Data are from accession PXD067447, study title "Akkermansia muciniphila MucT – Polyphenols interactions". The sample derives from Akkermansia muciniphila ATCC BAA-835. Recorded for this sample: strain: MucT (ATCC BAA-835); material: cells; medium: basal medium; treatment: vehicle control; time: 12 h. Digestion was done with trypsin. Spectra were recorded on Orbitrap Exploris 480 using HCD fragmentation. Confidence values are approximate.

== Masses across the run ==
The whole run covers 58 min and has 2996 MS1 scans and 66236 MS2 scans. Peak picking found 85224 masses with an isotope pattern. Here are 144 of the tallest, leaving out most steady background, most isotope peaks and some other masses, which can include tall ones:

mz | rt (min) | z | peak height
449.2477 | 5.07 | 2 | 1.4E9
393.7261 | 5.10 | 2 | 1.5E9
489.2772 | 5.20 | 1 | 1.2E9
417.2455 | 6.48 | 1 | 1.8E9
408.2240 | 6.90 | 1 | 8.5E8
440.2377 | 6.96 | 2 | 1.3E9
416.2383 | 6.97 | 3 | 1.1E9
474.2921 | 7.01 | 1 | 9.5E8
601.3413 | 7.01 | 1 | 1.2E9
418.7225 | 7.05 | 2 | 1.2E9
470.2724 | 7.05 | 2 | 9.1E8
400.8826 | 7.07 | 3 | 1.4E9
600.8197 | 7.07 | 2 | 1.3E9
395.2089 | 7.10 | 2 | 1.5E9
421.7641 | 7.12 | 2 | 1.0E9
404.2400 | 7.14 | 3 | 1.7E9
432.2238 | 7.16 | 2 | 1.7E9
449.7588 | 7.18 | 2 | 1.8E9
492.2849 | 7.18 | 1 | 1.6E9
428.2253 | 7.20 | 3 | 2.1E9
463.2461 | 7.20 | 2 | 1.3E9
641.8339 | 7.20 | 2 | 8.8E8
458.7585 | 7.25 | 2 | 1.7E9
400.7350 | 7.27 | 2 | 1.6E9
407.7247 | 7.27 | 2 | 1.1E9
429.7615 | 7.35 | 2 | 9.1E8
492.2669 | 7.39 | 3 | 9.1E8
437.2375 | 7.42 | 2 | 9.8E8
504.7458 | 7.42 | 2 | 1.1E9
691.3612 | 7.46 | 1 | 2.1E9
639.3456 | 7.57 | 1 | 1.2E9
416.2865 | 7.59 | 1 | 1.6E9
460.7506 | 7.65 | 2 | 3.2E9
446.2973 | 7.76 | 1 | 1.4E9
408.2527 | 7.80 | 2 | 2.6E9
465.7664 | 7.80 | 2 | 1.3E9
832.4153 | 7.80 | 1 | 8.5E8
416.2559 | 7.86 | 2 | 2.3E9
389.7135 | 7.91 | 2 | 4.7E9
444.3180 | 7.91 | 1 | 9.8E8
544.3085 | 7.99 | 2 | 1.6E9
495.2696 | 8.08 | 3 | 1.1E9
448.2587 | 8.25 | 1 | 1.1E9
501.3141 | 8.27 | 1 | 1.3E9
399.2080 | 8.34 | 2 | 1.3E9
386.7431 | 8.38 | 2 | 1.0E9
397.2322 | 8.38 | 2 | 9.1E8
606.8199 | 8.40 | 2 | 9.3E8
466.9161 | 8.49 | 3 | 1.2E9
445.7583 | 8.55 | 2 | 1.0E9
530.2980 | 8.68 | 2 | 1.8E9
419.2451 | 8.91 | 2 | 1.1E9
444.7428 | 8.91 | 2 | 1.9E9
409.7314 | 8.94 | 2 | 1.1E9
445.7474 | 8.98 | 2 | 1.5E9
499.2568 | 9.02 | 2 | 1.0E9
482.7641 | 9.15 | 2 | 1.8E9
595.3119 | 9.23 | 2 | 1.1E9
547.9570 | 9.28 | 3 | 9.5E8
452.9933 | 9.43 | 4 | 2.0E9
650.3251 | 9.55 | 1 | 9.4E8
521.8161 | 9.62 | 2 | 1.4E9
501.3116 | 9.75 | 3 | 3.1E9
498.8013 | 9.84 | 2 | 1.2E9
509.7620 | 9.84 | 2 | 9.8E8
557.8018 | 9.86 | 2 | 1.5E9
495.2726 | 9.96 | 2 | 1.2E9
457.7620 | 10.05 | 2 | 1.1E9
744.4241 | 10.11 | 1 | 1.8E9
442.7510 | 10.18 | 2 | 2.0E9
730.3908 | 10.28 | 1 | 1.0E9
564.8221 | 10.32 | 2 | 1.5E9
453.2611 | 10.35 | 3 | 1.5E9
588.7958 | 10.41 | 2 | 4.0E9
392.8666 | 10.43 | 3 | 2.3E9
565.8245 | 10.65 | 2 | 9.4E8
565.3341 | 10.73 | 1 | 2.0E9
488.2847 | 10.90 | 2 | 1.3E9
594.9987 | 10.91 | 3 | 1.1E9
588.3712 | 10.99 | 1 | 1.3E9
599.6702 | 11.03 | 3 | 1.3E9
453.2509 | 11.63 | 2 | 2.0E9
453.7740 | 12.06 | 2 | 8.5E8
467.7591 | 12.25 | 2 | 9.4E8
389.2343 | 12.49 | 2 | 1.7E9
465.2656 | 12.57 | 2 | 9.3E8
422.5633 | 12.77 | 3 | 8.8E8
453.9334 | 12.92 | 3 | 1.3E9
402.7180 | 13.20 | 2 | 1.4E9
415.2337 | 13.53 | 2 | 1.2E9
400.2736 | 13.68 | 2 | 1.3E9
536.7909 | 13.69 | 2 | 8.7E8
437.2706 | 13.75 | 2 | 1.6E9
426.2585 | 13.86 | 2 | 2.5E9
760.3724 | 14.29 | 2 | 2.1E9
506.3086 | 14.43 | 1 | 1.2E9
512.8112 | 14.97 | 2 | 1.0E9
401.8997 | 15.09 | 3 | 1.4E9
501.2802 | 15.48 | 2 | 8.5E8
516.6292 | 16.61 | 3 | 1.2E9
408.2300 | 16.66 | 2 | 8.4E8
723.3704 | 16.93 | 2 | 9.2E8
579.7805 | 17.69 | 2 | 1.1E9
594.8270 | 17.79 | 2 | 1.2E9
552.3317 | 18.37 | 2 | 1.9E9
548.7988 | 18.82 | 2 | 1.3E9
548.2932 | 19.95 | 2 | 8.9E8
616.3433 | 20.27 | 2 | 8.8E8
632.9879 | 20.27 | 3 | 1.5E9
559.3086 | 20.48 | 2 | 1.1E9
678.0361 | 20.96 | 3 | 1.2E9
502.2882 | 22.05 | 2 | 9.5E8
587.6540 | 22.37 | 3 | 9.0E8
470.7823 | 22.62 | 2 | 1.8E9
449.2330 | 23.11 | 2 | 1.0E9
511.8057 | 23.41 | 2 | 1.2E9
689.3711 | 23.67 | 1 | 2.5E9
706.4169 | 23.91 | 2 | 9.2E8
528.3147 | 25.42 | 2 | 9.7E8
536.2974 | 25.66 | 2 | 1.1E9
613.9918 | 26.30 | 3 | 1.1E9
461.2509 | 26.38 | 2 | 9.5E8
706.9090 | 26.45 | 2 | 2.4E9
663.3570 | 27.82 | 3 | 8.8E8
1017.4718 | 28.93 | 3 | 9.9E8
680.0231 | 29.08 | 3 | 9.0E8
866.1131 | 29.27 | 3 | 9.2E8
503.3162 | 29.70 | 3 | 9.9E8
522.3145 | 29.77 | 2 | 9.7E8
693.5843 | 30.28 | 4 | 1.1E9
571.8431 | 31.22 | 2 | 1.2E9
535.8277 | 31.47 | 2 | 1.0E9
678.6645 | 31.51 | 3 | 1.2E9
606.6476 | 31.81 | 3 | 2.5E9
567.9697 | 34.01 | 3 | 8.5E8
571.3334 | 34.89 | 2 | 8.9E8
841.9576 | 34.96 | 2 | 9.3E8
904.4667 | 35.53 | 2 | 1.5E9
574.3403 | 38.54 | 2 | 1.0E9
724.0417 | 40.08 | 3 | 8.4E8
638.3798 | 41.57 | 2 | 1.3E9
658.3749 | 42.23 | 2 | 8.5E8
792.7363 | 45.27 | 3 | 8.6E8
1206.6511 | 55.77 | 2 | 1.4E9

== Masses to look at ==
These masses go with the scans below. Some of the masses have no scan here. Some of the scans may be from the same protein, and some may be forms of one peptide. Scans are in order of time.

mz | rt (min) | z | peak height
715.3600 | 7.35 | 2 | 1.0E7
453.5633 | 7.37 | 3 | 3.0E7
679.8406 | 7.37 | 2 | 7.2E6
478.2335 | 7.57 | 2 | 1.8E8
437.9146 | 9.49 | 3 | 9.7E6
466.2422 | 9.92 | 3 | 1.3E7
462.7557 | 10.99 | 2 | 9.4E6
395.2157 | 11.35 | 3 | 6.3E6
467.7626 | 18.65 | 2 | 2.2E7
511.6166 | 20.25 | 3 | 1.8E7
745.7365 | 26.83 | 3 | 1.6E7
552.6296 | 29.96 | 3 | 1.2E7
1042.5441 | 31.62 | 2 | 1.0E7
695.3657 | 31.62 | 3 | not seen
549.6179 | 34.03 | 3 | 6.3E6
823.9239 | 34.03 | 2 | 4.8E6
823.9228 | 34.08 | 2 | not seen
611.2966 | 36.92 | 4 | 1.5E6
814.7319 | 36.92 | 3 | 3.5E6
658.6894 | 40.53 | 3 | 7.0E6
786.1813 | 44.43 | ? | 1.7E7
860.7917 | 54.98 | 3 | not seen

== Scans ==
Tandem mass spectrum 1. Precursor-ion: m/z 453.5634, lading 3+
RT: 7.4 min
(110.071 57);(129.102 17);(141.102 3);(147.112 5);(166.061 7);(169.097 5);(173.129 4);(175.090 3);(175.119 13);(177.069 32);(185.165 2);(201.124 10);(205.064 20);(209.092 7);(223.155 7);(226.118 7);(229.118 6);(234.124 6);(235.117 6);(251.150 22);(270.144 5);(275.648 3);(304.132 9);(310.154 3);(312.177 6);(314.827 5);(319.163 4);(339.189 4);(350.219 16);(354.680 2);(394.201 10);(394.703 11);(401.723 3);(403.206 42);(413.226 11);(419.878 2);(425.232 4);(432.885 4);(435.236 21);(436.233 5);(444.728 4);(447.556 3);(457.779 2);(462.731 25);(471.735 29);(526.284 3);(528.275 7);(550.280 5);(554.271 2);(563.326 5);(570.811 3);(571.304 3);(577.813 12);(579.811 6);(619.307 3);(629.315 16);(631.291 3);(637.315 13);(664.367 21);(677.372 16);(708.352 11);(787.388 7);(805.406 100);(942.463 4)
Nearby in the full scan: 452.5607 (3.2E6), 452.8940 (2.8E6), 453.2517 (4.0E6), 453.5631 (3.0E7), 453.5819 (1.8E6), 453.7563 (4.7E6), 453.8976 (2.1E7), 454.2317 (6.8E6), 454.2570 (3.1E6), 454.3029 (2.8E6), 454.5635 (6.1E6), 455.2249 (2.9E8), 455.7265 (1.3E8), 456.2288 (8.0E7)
Peptide candidates: {"TCVLHPASHTHR": 0.99}
Ions assigned:
805.406  y7+
110.071  H immonium
403.206  y7++
177.069  a2+
471.735  y8++
462.731  y8-H2O++
251.150  internal LH
205.064  b2+
629.315  y11++
350.219  internal VLH
175.119  y1+
637.315  y5+
577.813  y10++
413.226  y3+
708.352  y6+
394.201  y7-H2O++
304.132  b3+
787.388  y7-H2O+
223.155  internal LH-CO
528.275  y9++
235.117  internal HP
312.177  y2+
550.280  y4+
169.097  internal PA
942.463  y8+
319.163  y5++
141.102  internal PA-CO
310.154  y5-H2O++
447.556  precursor-H2O+++
526.284  a5+
275.648  y4++
619.307  y5-H2O+
631.291  internal PASHTH
419.878  y11+++
554.271  b5+
354.680  y6++

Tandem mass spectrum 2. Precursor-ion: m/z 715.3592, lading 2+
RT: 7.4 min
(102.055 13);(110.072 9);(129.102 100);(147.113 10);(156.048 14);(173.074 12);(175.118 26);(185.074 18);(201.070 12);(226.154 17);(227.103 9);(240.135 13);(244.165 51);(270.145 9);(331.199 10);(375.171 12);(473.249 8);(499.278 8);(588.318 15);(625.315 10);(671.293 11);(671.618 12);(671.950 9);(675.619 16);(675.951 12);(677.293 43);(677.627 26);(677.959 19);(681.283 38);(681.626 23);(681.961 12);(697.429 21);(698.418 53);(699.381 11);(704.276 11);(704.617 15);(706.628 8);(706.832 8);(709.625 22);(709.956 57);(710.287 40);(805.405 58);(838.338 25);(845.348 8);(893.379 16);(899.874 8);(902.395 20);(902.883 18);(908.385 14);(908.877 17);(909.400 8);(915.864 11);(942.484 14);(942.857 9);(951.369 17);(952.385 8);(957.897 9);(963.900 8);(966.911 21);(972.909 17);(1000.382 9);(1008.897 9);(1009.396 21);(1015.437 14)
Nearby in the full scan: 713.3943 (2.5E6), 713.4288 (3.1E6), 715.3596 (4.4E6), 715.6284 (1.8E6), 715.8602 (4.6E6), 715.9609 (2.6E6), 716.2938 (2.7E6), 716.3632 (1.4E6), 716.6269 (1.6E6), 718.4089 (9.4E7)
Peptide candidates: {"TC(pam)VLHPASHTHR": 0.30}
Ions assigned:
805.405  y7+
175.118  y1+
942.484  y8+
375.171  b3+
625.315  b5+
110.072  H immonium

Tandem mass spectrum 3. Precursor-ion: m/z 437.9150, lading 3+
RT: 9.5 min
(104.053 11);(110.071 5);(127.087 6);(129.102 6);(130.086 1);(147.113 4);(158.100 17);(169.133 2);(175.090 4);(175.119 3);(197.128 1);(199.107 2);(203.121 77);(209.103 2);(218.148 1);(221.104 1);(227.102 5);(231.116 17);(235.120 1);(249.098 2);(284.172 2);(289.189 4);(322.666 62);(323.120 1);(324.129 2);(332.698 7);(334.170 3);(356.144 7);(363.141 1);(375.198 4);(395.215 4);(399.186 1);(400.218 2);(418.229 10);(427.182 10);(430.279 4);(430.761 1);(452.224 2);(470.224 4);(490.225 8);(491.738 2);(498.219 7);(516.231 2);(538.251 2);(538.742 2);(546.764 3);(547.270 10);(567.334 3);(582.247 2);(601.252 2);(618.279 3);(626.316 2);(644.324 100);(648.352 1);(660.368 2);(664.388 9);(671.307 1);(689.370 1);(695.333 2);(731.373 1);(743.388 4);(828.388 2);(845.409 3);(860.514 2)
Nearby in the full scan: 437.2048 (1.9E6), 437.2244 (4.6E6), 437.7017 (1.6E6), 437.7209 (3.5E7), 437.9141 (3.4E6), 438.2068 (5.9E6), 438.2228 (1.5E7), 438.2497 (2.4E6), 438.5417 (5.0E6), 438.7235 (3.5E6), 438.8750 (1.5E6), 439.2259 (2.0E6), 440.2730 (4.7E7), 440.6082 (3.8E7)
Peptide candidates: {"KHADPVPHLAAR": 0.90}
Ions assigned:
664.388  y6+
332.698  y6++
110.071  H immonium
395.215  y11+++
430.279  y4+
567.334  y5+
175.119  y1+
284.172  y5++
452.224  b4+
860.514  y8+
430.761  y8++
648.352  b6+
Looks chimeric with: MVPEEAAK, 2+, precursor 437.72. Ions: y1+ 147.113, y2+ 218.148, b2+ 231.116, y3+ 289.189, y4+ 418.229, y5+ 547.270, y6+ 644.324

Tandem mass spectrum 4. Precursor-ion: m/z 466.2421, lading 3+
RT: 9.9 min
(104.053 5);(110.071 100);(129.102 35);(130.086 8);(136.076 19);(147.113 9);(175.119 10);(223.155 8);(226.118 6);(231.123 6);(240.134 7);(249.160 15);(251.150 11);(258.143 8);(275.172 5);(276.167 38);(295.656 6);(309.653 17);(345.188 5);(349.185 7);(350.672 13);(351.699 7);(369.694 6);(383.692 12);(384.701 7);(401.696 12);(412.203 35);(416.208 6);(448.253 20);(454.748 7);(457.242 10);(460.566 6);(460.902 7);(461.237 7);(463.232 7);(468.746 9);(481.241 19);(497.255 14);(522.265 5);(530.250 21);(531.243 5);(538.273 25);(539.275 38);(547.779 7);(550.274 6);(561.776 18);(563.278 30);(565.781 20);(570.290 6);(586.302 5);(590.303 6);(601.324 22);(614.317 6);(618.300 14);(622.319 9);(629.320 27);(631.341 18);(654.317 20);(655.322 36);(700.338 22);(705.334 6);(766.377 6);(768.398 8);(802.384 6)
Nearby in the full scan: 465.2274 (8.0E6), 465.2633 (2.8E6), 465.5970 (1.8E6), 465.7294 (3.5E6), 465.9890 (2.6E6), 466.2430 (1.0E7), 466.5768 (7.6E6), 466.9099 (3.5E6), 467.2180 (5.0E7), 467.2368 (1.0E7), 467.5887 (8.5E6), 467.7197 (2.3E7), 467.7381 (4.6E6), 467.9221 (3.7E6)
Peptide candidates: {"RGAMNVHGIGEQK": 0.99}
Ions assigned:
110.071  H immonium
412.203  b8++
129.102  y1-H2O+
629.320  b6+
601.324  a6+
530.250  b5+
631.341  y6+
561.776  b11++
497.255  b10++
383.692  b7++
147.113  y1+
468.746  b9++
258.143  y2-NH3+
768.398  y7+
130.086  y1-NH3+
384.701  y7++
461.237  y4+
547.779  y10-H2O++
460.902  precursor-NH3+++ 13C
614.317  y6-NH3+
766.377  b7+
460.566  precursor-NH3+++
231.123  y4++
416.208  b4+
104.053  M immonium
275.172  y2+

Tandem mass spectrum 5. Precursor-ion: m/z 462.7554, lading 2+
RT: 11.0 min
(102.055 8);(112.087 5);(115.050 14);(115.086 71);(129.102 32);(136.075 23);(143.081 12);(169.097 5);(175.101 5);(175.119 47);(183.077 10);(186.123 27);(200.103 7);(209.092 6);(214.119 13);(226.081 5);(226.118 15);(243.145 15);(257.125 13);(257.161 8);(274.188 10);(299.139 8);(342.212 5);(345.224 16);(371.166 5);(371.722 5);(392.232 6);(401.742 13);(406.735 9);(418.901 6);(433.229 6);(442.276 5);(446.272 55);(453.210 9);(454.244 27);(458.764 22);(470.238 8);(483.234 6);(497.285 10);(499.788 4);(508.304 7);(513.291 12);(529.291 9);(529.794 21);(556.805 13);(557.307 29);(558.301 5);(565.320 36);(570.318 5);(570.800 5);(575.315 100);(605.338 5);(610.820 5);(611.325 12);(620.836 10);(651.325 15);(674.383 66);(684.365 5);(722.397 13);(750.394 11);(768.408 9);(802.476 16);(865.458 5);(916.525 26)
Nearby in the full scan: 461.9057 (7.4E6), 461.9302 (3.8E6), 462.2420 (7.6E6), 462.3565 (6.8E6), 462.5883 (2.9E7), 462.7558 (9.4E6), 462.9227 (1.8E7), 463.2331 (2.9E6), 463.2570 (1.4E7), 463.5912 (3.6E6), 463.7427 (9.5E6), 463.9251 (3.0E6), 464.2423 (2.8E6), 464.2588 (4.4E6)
Peptide candidates: {"RYYPAVR": 0.99}
Ions assigned:
175.119  y1+
454.244  precursor-NH3++
136.075  Y immonium
345.224  y3+
651.325  b5+
722.397  a6+
750.394  b6+
274.188  y2+
768.408  y6+
257.161  y2-NH3+
483.234  b3+
442.276  y4+
112.087  R-NH3 immonium
605.338  y5+

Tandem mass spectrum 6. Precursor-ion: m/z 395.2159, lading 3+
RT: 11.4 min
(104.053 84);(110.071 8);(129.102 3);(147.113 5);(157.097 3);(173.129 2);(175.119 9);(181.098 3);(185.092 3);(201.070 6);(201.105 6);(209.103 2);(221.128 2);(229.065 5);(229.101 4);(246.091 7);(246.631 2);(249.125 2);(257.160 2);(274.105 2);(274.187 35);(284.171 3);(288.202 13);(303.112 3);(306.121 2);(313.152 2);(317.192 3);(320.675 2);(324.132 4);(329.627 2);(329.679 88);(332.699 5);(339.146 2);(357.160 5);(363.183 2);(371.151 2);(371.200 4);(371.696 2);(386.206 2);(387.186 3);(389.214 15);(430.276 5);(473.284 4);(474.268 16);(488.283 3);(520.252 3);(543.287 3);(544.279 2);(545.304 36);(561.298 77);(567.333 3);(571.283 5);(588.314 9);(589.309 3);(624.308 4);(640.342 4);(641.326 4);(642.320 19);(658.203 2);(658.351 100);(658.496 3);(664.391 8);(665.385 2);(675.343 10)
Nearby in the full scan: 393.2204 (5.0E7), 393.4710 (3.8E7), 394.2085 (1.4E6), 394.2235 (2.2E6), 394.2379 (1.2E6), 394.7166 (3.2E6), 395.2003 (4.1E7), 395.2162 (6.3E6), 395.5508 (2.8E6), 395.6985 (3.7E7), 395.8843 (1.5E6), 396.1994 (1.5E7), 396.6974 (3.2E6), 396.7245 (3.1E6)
Compared with scan 3, the neutral mass is about 128.10 Da lighter. The peaks in common include scan 3's y1+, y4+, y5+, y5++, y6+ and y6++. Moved by the same mass: that scan's b4+ to 324.132 (b3+ here), b6+ to 520.252 (b5+ here).
Peptide candidates: {"HADPVPHLAAR": 0.90}
Ions assigned:
389.214  precursor-H2O+++
175.119  y1+
664.391  y6+
110.071  H immonium
332.699  y6++
430.276  y4+
324.132  b3+
284.171  y5++
520.252  b5+
317.192  y3+
567.333  y5+
209.103  b2+
306.121  b3-H2O+

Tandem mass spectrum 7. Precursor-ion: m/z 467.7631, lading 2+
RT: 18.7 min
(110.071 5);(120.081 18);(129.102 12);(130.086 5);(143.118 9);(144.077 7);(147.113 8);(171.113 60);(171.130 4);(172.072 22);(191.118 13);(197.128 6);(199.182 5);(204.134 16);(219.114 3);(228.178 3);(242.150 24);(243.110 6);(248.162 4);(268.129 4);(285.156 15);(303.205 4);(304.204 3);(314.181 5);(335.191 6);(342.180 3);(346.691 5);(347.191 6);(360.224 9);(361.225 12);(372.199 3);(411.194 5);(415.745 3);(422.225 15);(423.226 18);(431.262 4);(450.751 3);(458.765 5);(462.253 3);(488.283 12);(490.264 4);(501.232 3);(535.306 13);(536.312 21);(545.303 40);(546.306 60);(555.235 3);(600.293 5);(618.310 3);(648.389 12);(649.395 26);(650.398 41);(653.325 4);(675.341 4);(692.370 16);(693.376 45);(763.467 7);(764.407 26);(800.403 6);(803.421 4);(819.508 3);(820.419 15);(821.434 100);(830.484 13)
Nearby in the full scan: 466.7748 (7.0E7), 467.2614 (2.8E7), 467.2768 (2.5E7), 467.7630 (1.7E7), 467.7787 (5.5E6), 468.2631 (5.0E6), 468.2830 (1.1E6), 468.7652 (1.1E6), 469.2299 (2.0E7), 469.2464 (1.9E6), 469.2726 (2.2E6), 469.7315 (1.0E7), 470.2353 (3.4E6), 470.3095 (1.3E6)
Peptide candidates: {"IGAFGGAGVGK at M+1": 0.90}
Ions assigned:
171.113  b2+
546.306  y7+ 13C
693.376  y8+ 13C
545.303  y7+
242.150  b3+
120.081  F immonium
692.370  y8+
204.134  y2+
129.102  y1-H2O+
488.283  y6+
143.118  a2+
360.224  y4+
147.113  y1+
347.191  y8++ 13C
243.110  internal GGAG
346.691  y8++
130.086  y1-NH3+
303.205  y3+
675.341  y8-NH3+
431.262  y5+
Looks chimeric with: NGLLISSTK, 2+, precursor 466.77. Ions: b2+ 172.072, y2+ 248.162, b3+ 285.156, y3+ 335.191, y4+ 422.225, y5+ 535.306, y6+ 648.389

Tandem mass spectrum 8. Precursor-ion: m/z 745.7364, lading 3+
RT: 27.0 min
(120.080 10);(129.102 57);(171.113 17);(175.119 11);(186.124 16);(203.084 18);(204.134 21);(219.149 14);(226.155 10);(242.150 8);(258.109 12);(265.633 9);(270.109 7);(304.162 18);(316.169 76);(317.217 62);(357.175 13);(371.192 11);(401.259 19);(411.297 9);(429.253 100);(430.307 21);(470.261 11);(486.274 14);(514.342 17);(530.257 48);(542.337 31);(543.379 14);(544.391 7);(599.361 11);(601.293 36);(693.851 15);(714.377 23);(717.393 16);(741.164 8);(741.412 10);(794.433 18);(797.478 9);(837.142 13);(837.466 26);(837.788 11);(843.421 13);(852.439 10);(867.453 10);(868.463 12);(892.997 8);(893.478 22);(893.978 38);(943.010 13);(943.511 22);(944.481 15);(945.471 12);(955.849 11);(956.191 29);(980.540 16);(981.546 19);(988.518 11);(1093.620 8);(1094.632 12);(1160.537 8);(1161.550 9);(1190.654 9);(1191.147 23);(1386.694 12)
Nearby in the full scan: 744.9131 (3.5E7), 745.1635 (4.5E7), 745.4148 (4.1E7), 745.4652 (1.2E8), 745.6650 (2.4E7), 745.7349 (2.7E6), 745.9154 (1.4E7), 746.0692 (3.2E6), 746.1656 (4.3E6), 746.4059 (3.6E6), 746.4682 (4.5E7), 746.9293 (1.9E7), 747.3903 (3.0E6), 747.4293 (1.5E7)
Peptide candidates: unassigned
Some peaks fit a peptide that may have been co-isolated: IGAEVKPGDILVGKITPKSETELAPEER, 4+, precursor 744.91. Ions: b2+ 171.113, y1+ 175.119, b3+ 242.150, y2+ 304.162, b4+ 371.192, b5+ 470.261, y4+ 530.257, y5+ 601.293, y6+ 714.377, y7+ 843.421, b9+ 867.453, b10+ 980.540, b11+ 1093.620, y10+ 1160.537

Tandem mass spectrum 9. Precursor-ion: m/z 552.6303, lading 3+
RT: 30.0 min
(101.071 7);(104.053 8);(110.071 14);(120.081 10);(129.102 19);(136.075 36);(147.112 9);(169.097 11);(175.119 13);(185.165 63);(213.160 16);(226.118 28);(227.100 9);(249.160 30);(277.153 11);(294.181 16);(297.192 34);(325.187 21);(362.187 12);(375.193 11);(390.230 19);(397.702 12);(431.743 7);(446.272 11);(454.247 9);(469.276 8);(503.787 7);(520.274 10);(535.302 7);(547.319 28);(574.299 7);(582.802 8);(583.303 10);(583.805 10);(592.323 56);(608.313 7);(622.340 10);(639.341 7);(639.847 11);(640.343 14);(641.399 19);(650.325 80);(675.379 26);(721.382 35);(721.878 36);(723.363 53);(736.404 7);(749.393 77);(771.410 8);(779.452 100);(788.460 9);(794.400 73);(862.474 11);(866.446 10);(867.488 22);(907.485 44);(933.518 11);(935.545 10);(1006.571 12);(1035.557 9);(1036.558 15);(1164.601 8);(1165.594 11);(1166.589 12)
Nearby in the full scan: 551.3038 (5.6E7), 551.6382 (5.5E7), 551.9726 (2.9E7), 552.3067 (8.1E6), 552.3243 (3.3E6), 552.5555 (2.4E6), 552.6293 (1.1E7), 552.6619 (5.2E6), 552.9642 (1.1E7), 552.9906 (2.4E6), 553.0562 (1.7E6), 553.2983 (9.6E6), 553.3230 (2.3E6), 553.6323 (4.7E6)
Peptide candidates: {"HGALGDVVLAMGTMKR": 0.99}
Ions assigned:
650.325  b7+
749.393  b8+
794.400  y7+
592.323  y5+
723.363  y6+
907.485  y8+
640.343  y12++ 13C2
110.071  H immonium
175.119  y1+
397.702  y7++
362.187  y6++
862.474  b9+
933.518  b10+
639.847  y12++ 13C
454.247  y8++
104.053  M immonium
535.302  y4+
639.341  y12++
431.743  b9++

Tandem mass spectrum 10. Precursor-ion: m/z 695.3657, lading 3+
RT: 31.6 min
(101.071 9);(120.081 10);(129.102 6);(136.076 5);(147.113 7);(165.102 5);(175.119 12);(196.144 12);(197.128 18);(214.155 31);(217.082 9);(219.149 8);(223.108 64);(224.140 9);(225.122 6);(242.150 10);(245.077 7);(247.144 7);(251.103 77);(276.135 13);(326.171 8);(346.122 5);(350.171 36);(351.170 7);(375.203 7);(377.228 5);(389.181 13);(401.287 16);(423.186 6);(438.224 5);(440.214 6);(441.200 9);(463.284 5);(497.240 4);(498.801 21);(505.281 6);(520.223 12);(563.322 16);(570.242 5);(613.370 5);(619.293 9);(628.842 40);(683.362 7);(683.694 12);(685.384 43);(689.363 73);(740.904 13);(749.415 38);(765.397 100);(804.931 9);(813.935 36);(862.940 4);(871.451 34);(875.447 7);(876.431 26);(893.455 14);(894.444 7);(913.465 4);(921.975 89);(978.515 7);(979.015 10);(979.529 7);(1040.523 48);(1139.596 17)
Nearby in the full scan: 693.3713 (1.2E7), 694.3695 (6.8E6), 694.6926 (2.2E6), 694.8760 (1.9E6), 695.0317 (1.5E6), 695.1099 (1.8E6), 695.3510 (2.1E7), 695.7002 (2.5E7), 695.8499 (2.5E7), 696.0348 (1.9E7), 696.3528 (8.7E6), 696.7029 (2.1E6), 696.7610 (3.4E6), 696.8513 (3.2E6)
Peptide candidates: {"QLTDEQLMEAGVRPDLIR": 0.99}
Ions assigned:
921.975  y16++
689.363  precursor-H2O+++
685.384  y12++
628.842  y11++
749.415  y13++
813.935  y14++
871.451  y15++
214.155  a2+
498.801  y9++
401.287  y3+
563.322  y10++
740.904  y13-NH3++
175.119  y1+
242.150  b2+
979.015  y17++ 13C
804.931  y14-H2O++
224.140  b2-H2O+
101.071  a1+
441.200  b4-NH3+
217.082  internal TD
326.171  b3-NH3+
978.515  y17++
245.077  internal DE
440.214  b4-H2O+
225.122  b2-NH3+
613.370  y5+
570.242  b5-NH3+
346.122  internal TDE
463.284  y8++
913.465  y16-NH3++
862.940  y15-NH3++
Looks chimeric with: SYVFQPYQMVK, 2+, precursor 695.35. Ions: y1+ 147.113, b2+ 251.103, b3+ 350.171, b4+ 497.240, y4+ 505.281, y6+ 765.397, y7+ 893.455, y8+ 1040.523, y9+ 1139.596

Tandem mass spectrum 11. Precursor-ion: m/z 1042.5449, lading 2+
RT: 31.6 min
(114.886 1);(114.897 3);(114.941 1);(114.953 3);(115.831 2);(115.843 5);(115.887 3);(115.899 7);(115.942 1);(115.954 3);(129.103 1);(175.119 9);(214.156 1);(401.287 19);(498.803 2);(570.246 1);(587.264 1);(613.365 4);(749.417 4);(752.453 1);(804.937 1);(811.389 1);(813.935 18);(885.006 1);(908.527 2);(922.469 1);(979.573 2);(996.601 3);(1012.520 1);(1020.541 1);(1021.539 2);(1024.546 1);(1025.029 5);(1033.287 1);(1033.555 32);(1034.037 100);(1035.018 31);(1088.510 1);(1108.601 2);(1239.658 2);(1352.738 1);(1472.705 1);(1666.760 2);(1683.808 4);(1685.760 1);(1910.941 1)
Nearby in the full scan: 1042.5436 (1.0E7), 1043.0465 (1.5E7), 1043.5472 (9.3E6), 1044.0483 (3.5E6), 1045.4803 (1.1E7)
The same neutral mass as scan 10, in a different charge state and at about the same time. Shared peaks include scan 10's y1+, y3+, y5+, y9++, y13++ and y14++.
Peptide candidates: {"QLTDEQLMEAGVRPDLIR": 0.90}
Ions assigned:
1034.037  precursor-NH3++
1033.555  precursor-H2O++
401.287  y3+
813.935  y14++
175.119  y1+
749.417  y13++
613.365  y5+
1683.808  b15+
996.601  y9+
979.573  y9-NH3+
908.527  y8-NH3+
1108.601  y10-NH3+
1239.658  y11-NH3+
498.803  y9++
1666.760  b15-NH3+
811.389  b7-NH3+
570.246  b5-NH3+
587.264  b5+
1352.738  y12-NH3+
752.453  y6-NH3+
214.156  a2+
1088.510  b9+
804.937  y14-H2O++

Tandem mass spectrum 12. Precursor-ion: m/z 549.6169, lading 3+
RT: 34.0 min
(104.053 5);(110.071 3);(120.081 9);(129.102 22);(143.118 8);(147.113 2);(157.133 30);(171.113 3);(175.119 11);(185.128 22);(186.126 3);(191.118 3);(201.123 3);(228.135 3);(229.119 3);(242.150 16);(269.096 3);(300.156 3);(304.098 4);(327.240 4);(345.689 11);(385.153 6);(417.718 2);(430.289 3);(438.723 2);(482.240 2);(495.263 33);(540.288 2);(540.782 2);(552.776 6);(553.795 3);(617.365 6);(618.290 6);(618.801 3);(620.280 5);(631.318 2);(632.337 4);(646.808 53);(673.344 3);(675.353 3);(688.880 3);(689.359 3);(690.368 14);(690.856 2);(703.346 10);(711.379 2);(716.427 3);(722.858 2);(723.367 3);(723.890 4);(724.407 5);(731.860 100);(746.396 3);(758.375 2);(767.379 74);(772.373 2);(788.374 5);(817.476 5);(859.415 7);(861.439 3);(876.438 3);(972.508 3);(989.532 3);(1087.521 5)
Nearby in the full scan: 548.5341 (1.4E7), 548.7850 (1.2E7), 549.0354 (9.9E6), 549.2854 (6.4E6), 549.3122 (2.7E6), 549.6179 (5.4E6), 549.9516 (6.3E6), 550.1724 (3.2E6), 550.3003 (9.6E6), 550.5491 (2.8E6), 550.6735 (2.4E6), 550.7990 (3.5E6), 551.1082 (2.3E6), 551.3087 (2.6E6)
Peptide candidates: {"IAGLGMDLADMERVR": 0.99}
Ions assigned:
731.860  y13++
767.379  y14++
646.808  y11++
495.263  y8++
157.133  a2+
185.128  b2+
242.150  b3+
690.368  y5+
175.119  y1+
345.689  y5++
703.346  y12++
143.118  internal GL-CO
859.415  y7-NH3+
552.776  y9++
788.374  y6-NH3+
1087.521  y9-NH3+
104.053  M immonium
304.098  internal GMD
430.289  y3+
171.113  internal GL
201.123  internal DL-CO
228.135  internal GLG
300.156  internal DLA
876.438  y7+
673.344  y5-NH3+
229.119  internal DL
722.858  y13-H2O++
438.723  y7++
758.375  y14-H2O++

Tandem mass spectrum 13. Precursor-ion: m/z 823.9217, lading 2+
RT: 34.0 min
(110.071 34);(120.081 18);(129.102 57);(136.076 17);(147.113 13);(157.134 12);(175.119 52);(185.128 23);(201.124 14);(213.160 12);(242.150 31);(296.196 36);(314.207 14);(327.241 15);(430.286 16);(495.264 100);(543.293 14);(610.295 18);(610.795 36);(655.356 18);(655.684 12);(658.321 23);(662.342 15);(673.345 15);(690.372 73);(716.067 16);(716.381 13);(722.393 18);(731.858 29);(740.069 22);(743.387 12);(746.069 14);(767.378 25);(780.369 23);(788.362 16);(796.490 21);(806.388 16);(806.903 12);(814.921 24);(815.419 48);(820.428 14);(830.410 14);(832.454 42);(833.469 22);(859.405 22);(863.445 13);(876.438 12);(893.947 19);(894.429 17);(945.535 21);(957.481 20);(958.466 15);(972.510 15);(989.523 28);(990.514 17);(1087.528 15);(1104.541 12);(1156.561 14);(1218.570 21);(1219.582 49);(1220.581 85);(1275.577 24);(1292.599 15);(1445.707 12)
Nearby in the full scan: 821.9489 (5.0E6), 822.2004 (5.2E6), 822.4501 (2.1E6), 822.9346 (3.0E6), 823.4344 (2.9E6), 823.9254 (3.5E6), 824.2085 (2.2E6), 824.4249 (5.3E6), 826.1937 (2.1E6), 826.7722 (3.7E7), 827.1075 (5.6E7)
Same neutral mass as scan 12, in a different charge state and at about the same time. The peaks in common include scan 12's b3+, y1+, y3+, y5+, y7+, y8++, y13++ and y14++.
Peptide candidates: {"IAGLGMDLADMERVR": 0.99}
Ions assigned:
495.264  y8++
690.372  y5+
175.119  y1+
815.419  precursor-NH3++
242.150  b3+
731.858  y13++
989.523  y8+
767.378  y14++
814.921  precursor-H2O++
1275.577  y11-NH3+
185.128  b2+
658.321  b7+
859.405  y7-NH3+
1218.570  y10-NH3+
957.481  b10+
788.362  y6-NH3+
430.286  y3+
1292.599  y11+
972.510  y8-NH3+
1087.528  y9-NH3+
673.345  y5-NH3+
543.293  b6+
157.134  a2+
1445.707  y13-NH3+
1104.541  y9+
876.438  y7+

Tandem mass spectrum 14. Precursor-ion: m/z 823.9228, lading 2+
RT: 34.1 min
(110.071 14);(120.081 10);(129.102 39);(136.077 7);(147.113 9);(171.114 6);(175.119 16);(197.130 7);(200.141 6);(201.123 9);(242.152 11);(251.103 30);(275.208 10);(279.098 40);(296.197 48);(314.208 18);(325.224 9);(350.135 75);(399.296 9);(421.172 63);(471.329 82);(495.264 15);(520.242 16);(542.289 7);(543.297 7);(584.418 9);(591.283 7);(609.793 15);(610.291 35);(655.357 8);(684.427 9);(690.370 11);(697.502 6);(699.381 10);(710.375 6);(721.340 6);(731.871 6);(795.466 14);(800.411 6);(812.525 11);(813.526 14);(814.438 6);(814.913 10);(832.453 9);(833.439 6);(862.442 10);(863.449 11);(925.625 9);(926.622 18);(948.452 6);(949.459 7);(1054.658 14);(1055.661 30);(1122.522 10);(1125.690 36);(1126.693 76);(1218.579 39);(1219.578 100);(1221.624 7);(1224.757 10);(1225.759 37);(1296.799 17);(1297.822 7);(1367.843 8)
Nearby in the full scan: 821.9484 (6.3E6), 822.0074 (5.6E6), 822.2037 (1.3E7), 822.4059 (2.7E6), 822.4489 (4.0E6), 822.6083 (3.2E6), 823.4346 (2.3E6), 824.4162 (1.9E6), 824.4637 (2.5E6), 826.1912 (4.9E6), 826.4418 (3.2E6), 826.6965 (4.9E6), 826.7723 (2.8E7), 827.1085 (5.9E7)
The same neutral mass as scan 12, at another charge and at about the same time. Shared peaks include that scan's b3+, y1+, y5+, y8++ and y13++.
Peptide candidates: {"IAGLGMDLADMERVR": 0.90}
Ions assigned:
1218.579  y10-NH3+
175.119  y1+
609.793  y10-NH3++
495.264  y8++
242.152  b3+
690.370  y5+
814.913  precursor-H2O++
543.297  b6+
731.871  y13++
Looks chimeric with: DYAAVAELDIIPVKK, 2+, precursor 822.97. Ions: y1+ 147.113, y2+ 275.208, b2+ 279.098, b3+ 350.135, b4+ 421.172, y4+ 471.329, b5+ 520.242, y6+ 697.502, y7+ 812.525, y9+ 1054.658, y10+ 1125.690, y11+ 1224.757

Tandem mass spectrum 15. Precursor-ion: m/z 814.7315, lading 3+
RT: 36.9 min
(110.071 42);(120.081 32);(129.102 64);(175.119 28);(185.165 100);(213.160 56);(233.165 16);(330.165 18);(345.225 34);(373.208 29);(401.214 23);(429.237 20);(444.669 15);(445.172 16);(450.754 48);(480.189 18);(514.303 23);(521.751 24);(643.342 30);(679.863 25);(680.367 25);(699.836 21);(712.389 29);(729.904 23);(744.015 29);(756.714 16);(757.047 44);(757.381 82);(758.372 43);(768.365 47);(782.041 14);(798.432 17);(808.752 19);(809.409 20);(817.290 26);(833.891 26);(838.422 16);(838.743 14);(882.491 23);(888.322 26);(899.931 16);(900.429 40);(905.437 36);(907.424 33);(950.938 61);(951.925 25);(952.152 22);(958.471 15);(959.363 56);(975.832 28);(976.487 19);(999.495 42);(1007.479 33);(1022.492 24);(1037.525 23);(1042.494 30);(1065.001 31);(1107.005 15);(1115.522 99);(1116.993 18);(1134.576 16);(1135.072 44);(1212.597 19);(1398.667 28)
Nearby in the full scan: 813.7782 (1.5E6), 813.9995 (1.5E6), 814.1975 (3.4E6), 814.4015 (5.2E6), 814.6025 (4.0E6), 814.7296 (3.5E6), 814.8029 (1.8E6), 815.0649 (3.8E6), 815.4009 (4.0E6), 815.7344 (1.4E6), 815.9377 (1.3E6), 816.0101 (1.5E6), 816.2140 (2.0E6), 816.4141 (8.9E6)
Peptide candidates: {"VLTDLSFMHGEGLHFDELPER": 0.99}
Ions assigned:
185.165  a2+
1115.522  y19++
950.938  y16++
213.160  b2+
768.365  y13++
758.372  y6+
110.071  H immonium
900.429  b16++
905.437  y7+
907.424  y15++
1007.479  y17++
120.081  F immonium
1065.001  y18++
643.342  y5+
1042.494  y8+
744.015  y19+++
1398.667  y12+
175.119  y1+
833.891  y14++
521.751  y8++
514.303  y4+
401.214  y3+
699.836  y12++
429.237  b4+
1212.597  y10+
330.165  internal LTD
1107.005  y19-NH3++

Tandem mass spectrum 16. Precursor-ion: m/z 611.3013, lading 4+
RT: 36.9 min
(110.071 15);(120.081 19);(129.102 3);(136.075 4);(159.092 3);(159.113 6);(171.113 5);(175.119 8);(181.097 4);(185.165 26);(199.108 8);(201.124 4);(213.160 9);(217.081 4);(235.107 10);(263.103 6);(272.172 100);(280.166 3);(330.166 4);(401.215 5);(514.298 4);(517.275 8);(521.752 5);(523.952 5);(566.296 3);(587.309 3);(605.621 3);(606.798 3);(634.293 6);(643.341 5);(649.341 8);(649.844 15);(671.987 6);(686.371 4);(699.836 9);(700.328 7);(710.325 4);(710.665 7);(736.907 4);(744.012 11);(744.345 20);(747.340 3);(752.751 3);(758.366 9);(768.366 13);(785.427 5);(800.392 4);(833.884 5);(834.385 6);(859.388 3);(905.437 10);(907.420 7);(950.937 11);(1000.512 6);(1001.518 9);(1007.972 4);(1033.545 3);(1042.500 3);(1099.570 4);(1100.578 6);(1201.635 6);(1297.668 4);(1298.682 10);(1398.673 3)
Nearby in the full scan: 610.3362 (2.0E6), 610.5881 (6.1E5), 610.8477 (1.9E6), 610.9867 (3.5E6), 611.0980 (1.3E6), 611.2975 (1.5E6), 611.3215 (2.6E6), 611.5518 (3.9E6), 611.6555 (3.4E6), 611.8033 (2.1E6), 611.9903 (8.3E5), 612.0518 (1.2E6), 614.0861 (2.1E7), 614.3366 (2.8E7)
Same neutral mass as scan 15, in a different charge state and at about the same time. The peaks in common include scan 15's y8++, y12+, y12++, y13++, y14++, y15++, y16++ and y19+++.
Peptide candidates: {"VLTDLSFMHGEGLHFDELPER": 0.98}
Ions assigned:
185.165  a2+
744.345  y19+++ 13C
120.081  F immonium
110.071  H immonium
768.366  y13++
744.012  y19+++
950.937  y16++
905.437  y7+
213.160  b2+
758.366  y6+
699.836  y12++
175.119  y1+
907.420  y15++
710.665  y18+++ 13C
671.987  y17+++
834.385  y14++ 13C
634.293  y16+++
833.884  y14++
521.752  y8++
643.341  y5+
401.215  y3+
330.166  internal LTD
514.298  y4+
710.325  y18+++
606.798  y10++
1042.500  y8+
1398.673  y12+

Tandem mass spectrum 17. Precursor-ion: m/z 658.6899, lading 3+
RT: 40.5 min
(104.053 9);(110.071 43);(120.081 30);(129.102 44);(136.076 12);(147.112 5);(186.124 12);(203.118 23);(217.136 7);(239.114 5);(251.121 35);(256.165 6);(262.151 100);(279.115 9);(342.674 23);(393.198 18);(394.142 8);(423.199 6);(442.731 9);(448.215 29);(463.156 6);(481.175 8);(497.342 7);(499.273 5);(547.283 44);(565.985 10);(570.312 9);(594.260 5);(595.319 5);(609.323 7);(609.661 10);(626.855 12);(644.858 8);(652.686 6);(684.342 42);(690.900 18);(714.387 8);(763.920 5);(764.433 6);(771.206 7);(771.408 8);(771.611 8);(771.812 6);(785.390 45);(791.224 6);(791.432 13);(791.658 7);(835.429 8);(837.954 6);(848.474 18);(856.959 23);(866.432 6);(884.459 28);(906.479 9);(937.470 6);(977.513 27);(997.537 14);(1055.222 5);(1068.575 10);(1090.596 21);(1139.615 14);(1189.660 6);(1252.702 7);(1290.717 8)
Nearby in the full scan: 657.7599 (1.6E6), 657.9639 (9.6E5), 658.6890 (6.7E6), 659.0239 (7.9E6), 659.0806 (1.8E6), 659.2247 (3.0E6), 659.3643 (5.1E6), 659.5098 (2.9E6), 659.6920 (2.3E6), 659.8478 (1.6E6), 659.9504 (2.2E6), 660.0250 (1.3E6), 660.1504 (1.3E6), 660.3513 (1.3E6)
Peptide candidates: {"FMDSLKLAAIVTHVADSR": 0.99}
Ions assigned:
262.151  y2+
785.390  y7+
547.283  y5+
110.071  H immonium
684.342  y6+
251.121  a2+
120.081  F immonium
448.215  y4+
884.459  y8+
977.513  b9+
856.959  b16++
342.674  y6++
1090.596  b10+
848.474  y16++
393.198  y7++
690.900  y13++
997.537  y9+
1139.615  y11+
626.855  y12++
1068.575  y10+
565.985  y16+++
609.661  y17+++
279.115  b2+
442.731  y8++
570.312  y11++
104.053  M immonium
906.479  b8+
481.175  b4+
394.142  b3+
714.387  b13++
835.429  b7+
1290.717  b12+
1252.702  y12+
652.686  precursor-H2O+++
1189.660  b11+
423.199  internal HVAD
256.165  internal LAA
239.114  internal TH
499.273  y9++
763.920  b14++
594.260  b5+

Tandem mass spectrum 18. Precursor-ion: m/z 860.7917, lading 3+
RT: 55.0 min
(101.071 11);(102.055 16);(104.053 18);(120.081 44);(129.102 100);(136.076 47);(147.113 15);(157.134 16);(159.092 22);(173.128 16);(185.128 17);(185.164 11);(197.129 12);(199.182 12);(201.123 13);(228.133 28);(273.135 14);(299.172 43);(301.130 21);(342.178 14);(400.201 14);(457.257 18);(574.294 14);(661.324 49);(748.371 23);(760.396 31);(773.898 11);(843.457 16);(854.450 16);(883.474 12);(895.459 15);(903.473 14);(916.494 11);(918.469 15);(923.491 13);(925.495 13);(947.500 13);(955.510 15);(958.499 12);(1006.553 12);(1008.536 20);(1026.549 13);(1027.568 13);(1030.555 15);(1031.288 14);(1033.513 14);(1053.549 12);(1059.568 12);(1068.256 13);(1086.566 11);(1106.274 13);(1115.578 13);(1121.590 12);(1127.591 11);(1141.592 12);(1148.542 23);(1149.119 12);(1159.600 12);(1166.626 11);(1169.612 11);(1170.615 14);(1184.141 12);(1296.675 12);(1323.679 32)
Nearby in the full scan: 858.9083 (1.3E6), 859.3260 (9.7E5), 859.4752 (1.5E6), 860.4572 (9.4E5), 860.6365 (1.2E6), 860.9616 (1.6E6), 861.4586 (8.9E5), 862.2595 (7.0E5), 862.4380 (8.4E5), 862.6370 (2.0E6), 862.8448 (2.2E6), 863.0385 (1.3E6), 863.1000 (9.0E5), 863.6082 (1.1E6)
Peptide candidates: unassigned

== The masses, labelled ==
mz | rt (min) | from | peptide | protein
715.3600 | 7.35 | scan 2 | TC(pam)VLHPASHTHR (only a guess) | O-acetylhomoserine/O-acetylserine sulfhydrylase (B2UQ89), if the peptide is right
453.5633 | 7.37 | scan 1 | TCVLHPASHTHR | O-acetylhomoserine/O-acetylserine sulfhydrylase (B2UQ89)
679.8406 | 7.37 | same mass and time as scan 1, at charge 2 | TCVLHPASHTHR | O-acetylhomoserine/O-acetylserine sulfhydrylase (B2UQ89)
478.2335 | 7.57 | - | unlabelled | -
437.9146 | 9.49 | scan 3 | KHADPVPHLAAR | acpS
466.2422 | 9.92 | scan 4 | RGAMNVHGIGEQK | ATP-dependent DNA helicase RecQ (B2UMH2)
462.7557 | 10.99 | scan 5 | RYYPAVR | Glycosyl transferase family 9 (B2UQ56)
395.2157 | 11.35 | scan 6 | HADPVPHLAAR | acpS
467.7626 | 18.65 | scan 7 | IGAFGGAGVGK at M+1 | atpD
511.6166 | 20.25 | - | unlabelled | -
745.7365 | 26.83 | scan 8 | unlabelled | -
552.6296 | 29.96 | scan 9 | HGALGDVVLAMGTMKR | Glycosyl transferase family 9 (B2UQ56)
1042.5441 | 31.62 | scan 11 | QLTDEQLMEAGVRPDLIR | O-acetylhomoserine/O-acetylserine sulfhydrylase (B2UQ89)
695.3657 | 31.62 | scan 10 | QLTDEQLMEAGVRPDLIR | O-acetylhomoserine/O-acetylserine sulfhydrylase (B2UQ89)
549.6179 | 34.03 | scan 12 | IAGLGMDLADMERVR | acpS
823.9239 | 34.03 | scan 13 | IAGLGMDLADMERVR | acpS
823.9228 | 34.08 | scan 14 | IAGLGMDLADMERVR | acpS
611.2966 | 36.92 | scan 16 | VLTDLSFMHGEGLHFDELPER | Glycosyl transferase family 9 (B2UQ56)
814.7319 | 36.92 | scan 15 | VLTDLSFMHGEGLHFDELPER | Glycosyl transferase family 9 (B2UQ56)
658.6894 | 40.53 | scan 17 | FMDSLKLAAIVTHVADSR | O-acetylhomoserine/O-acetylserine sulfhydrylase (B2UQ89)
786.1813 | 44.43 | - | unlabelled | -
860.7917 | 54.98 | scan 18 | unlabelled | -

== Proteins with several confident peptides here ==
- Scans 1, 10, 11 and 17: 3 peptides of O-acetylhomoserine/O-acetylserine sulfhydrylase (Amuc_0790, B2UQ89). These scans cover residues 363-410 of its 433 residues. Scan 2 may belong here too.
- Scans 3, 6, 12, 13 and 14: 3 peptides of Holo-[acyl-carrier-protein] synthase (acpS, B2URE8). These scans cover residues 4-18 and 43-54 of its 128 residues.
- Scans 5, 9, 15 and 16: 3 peptides of Glycosyl transferase family 9 (Amuc_0755, B2UQ56). These scans cover residues 11-26, 98-104 and 145-165 of its 324 residues.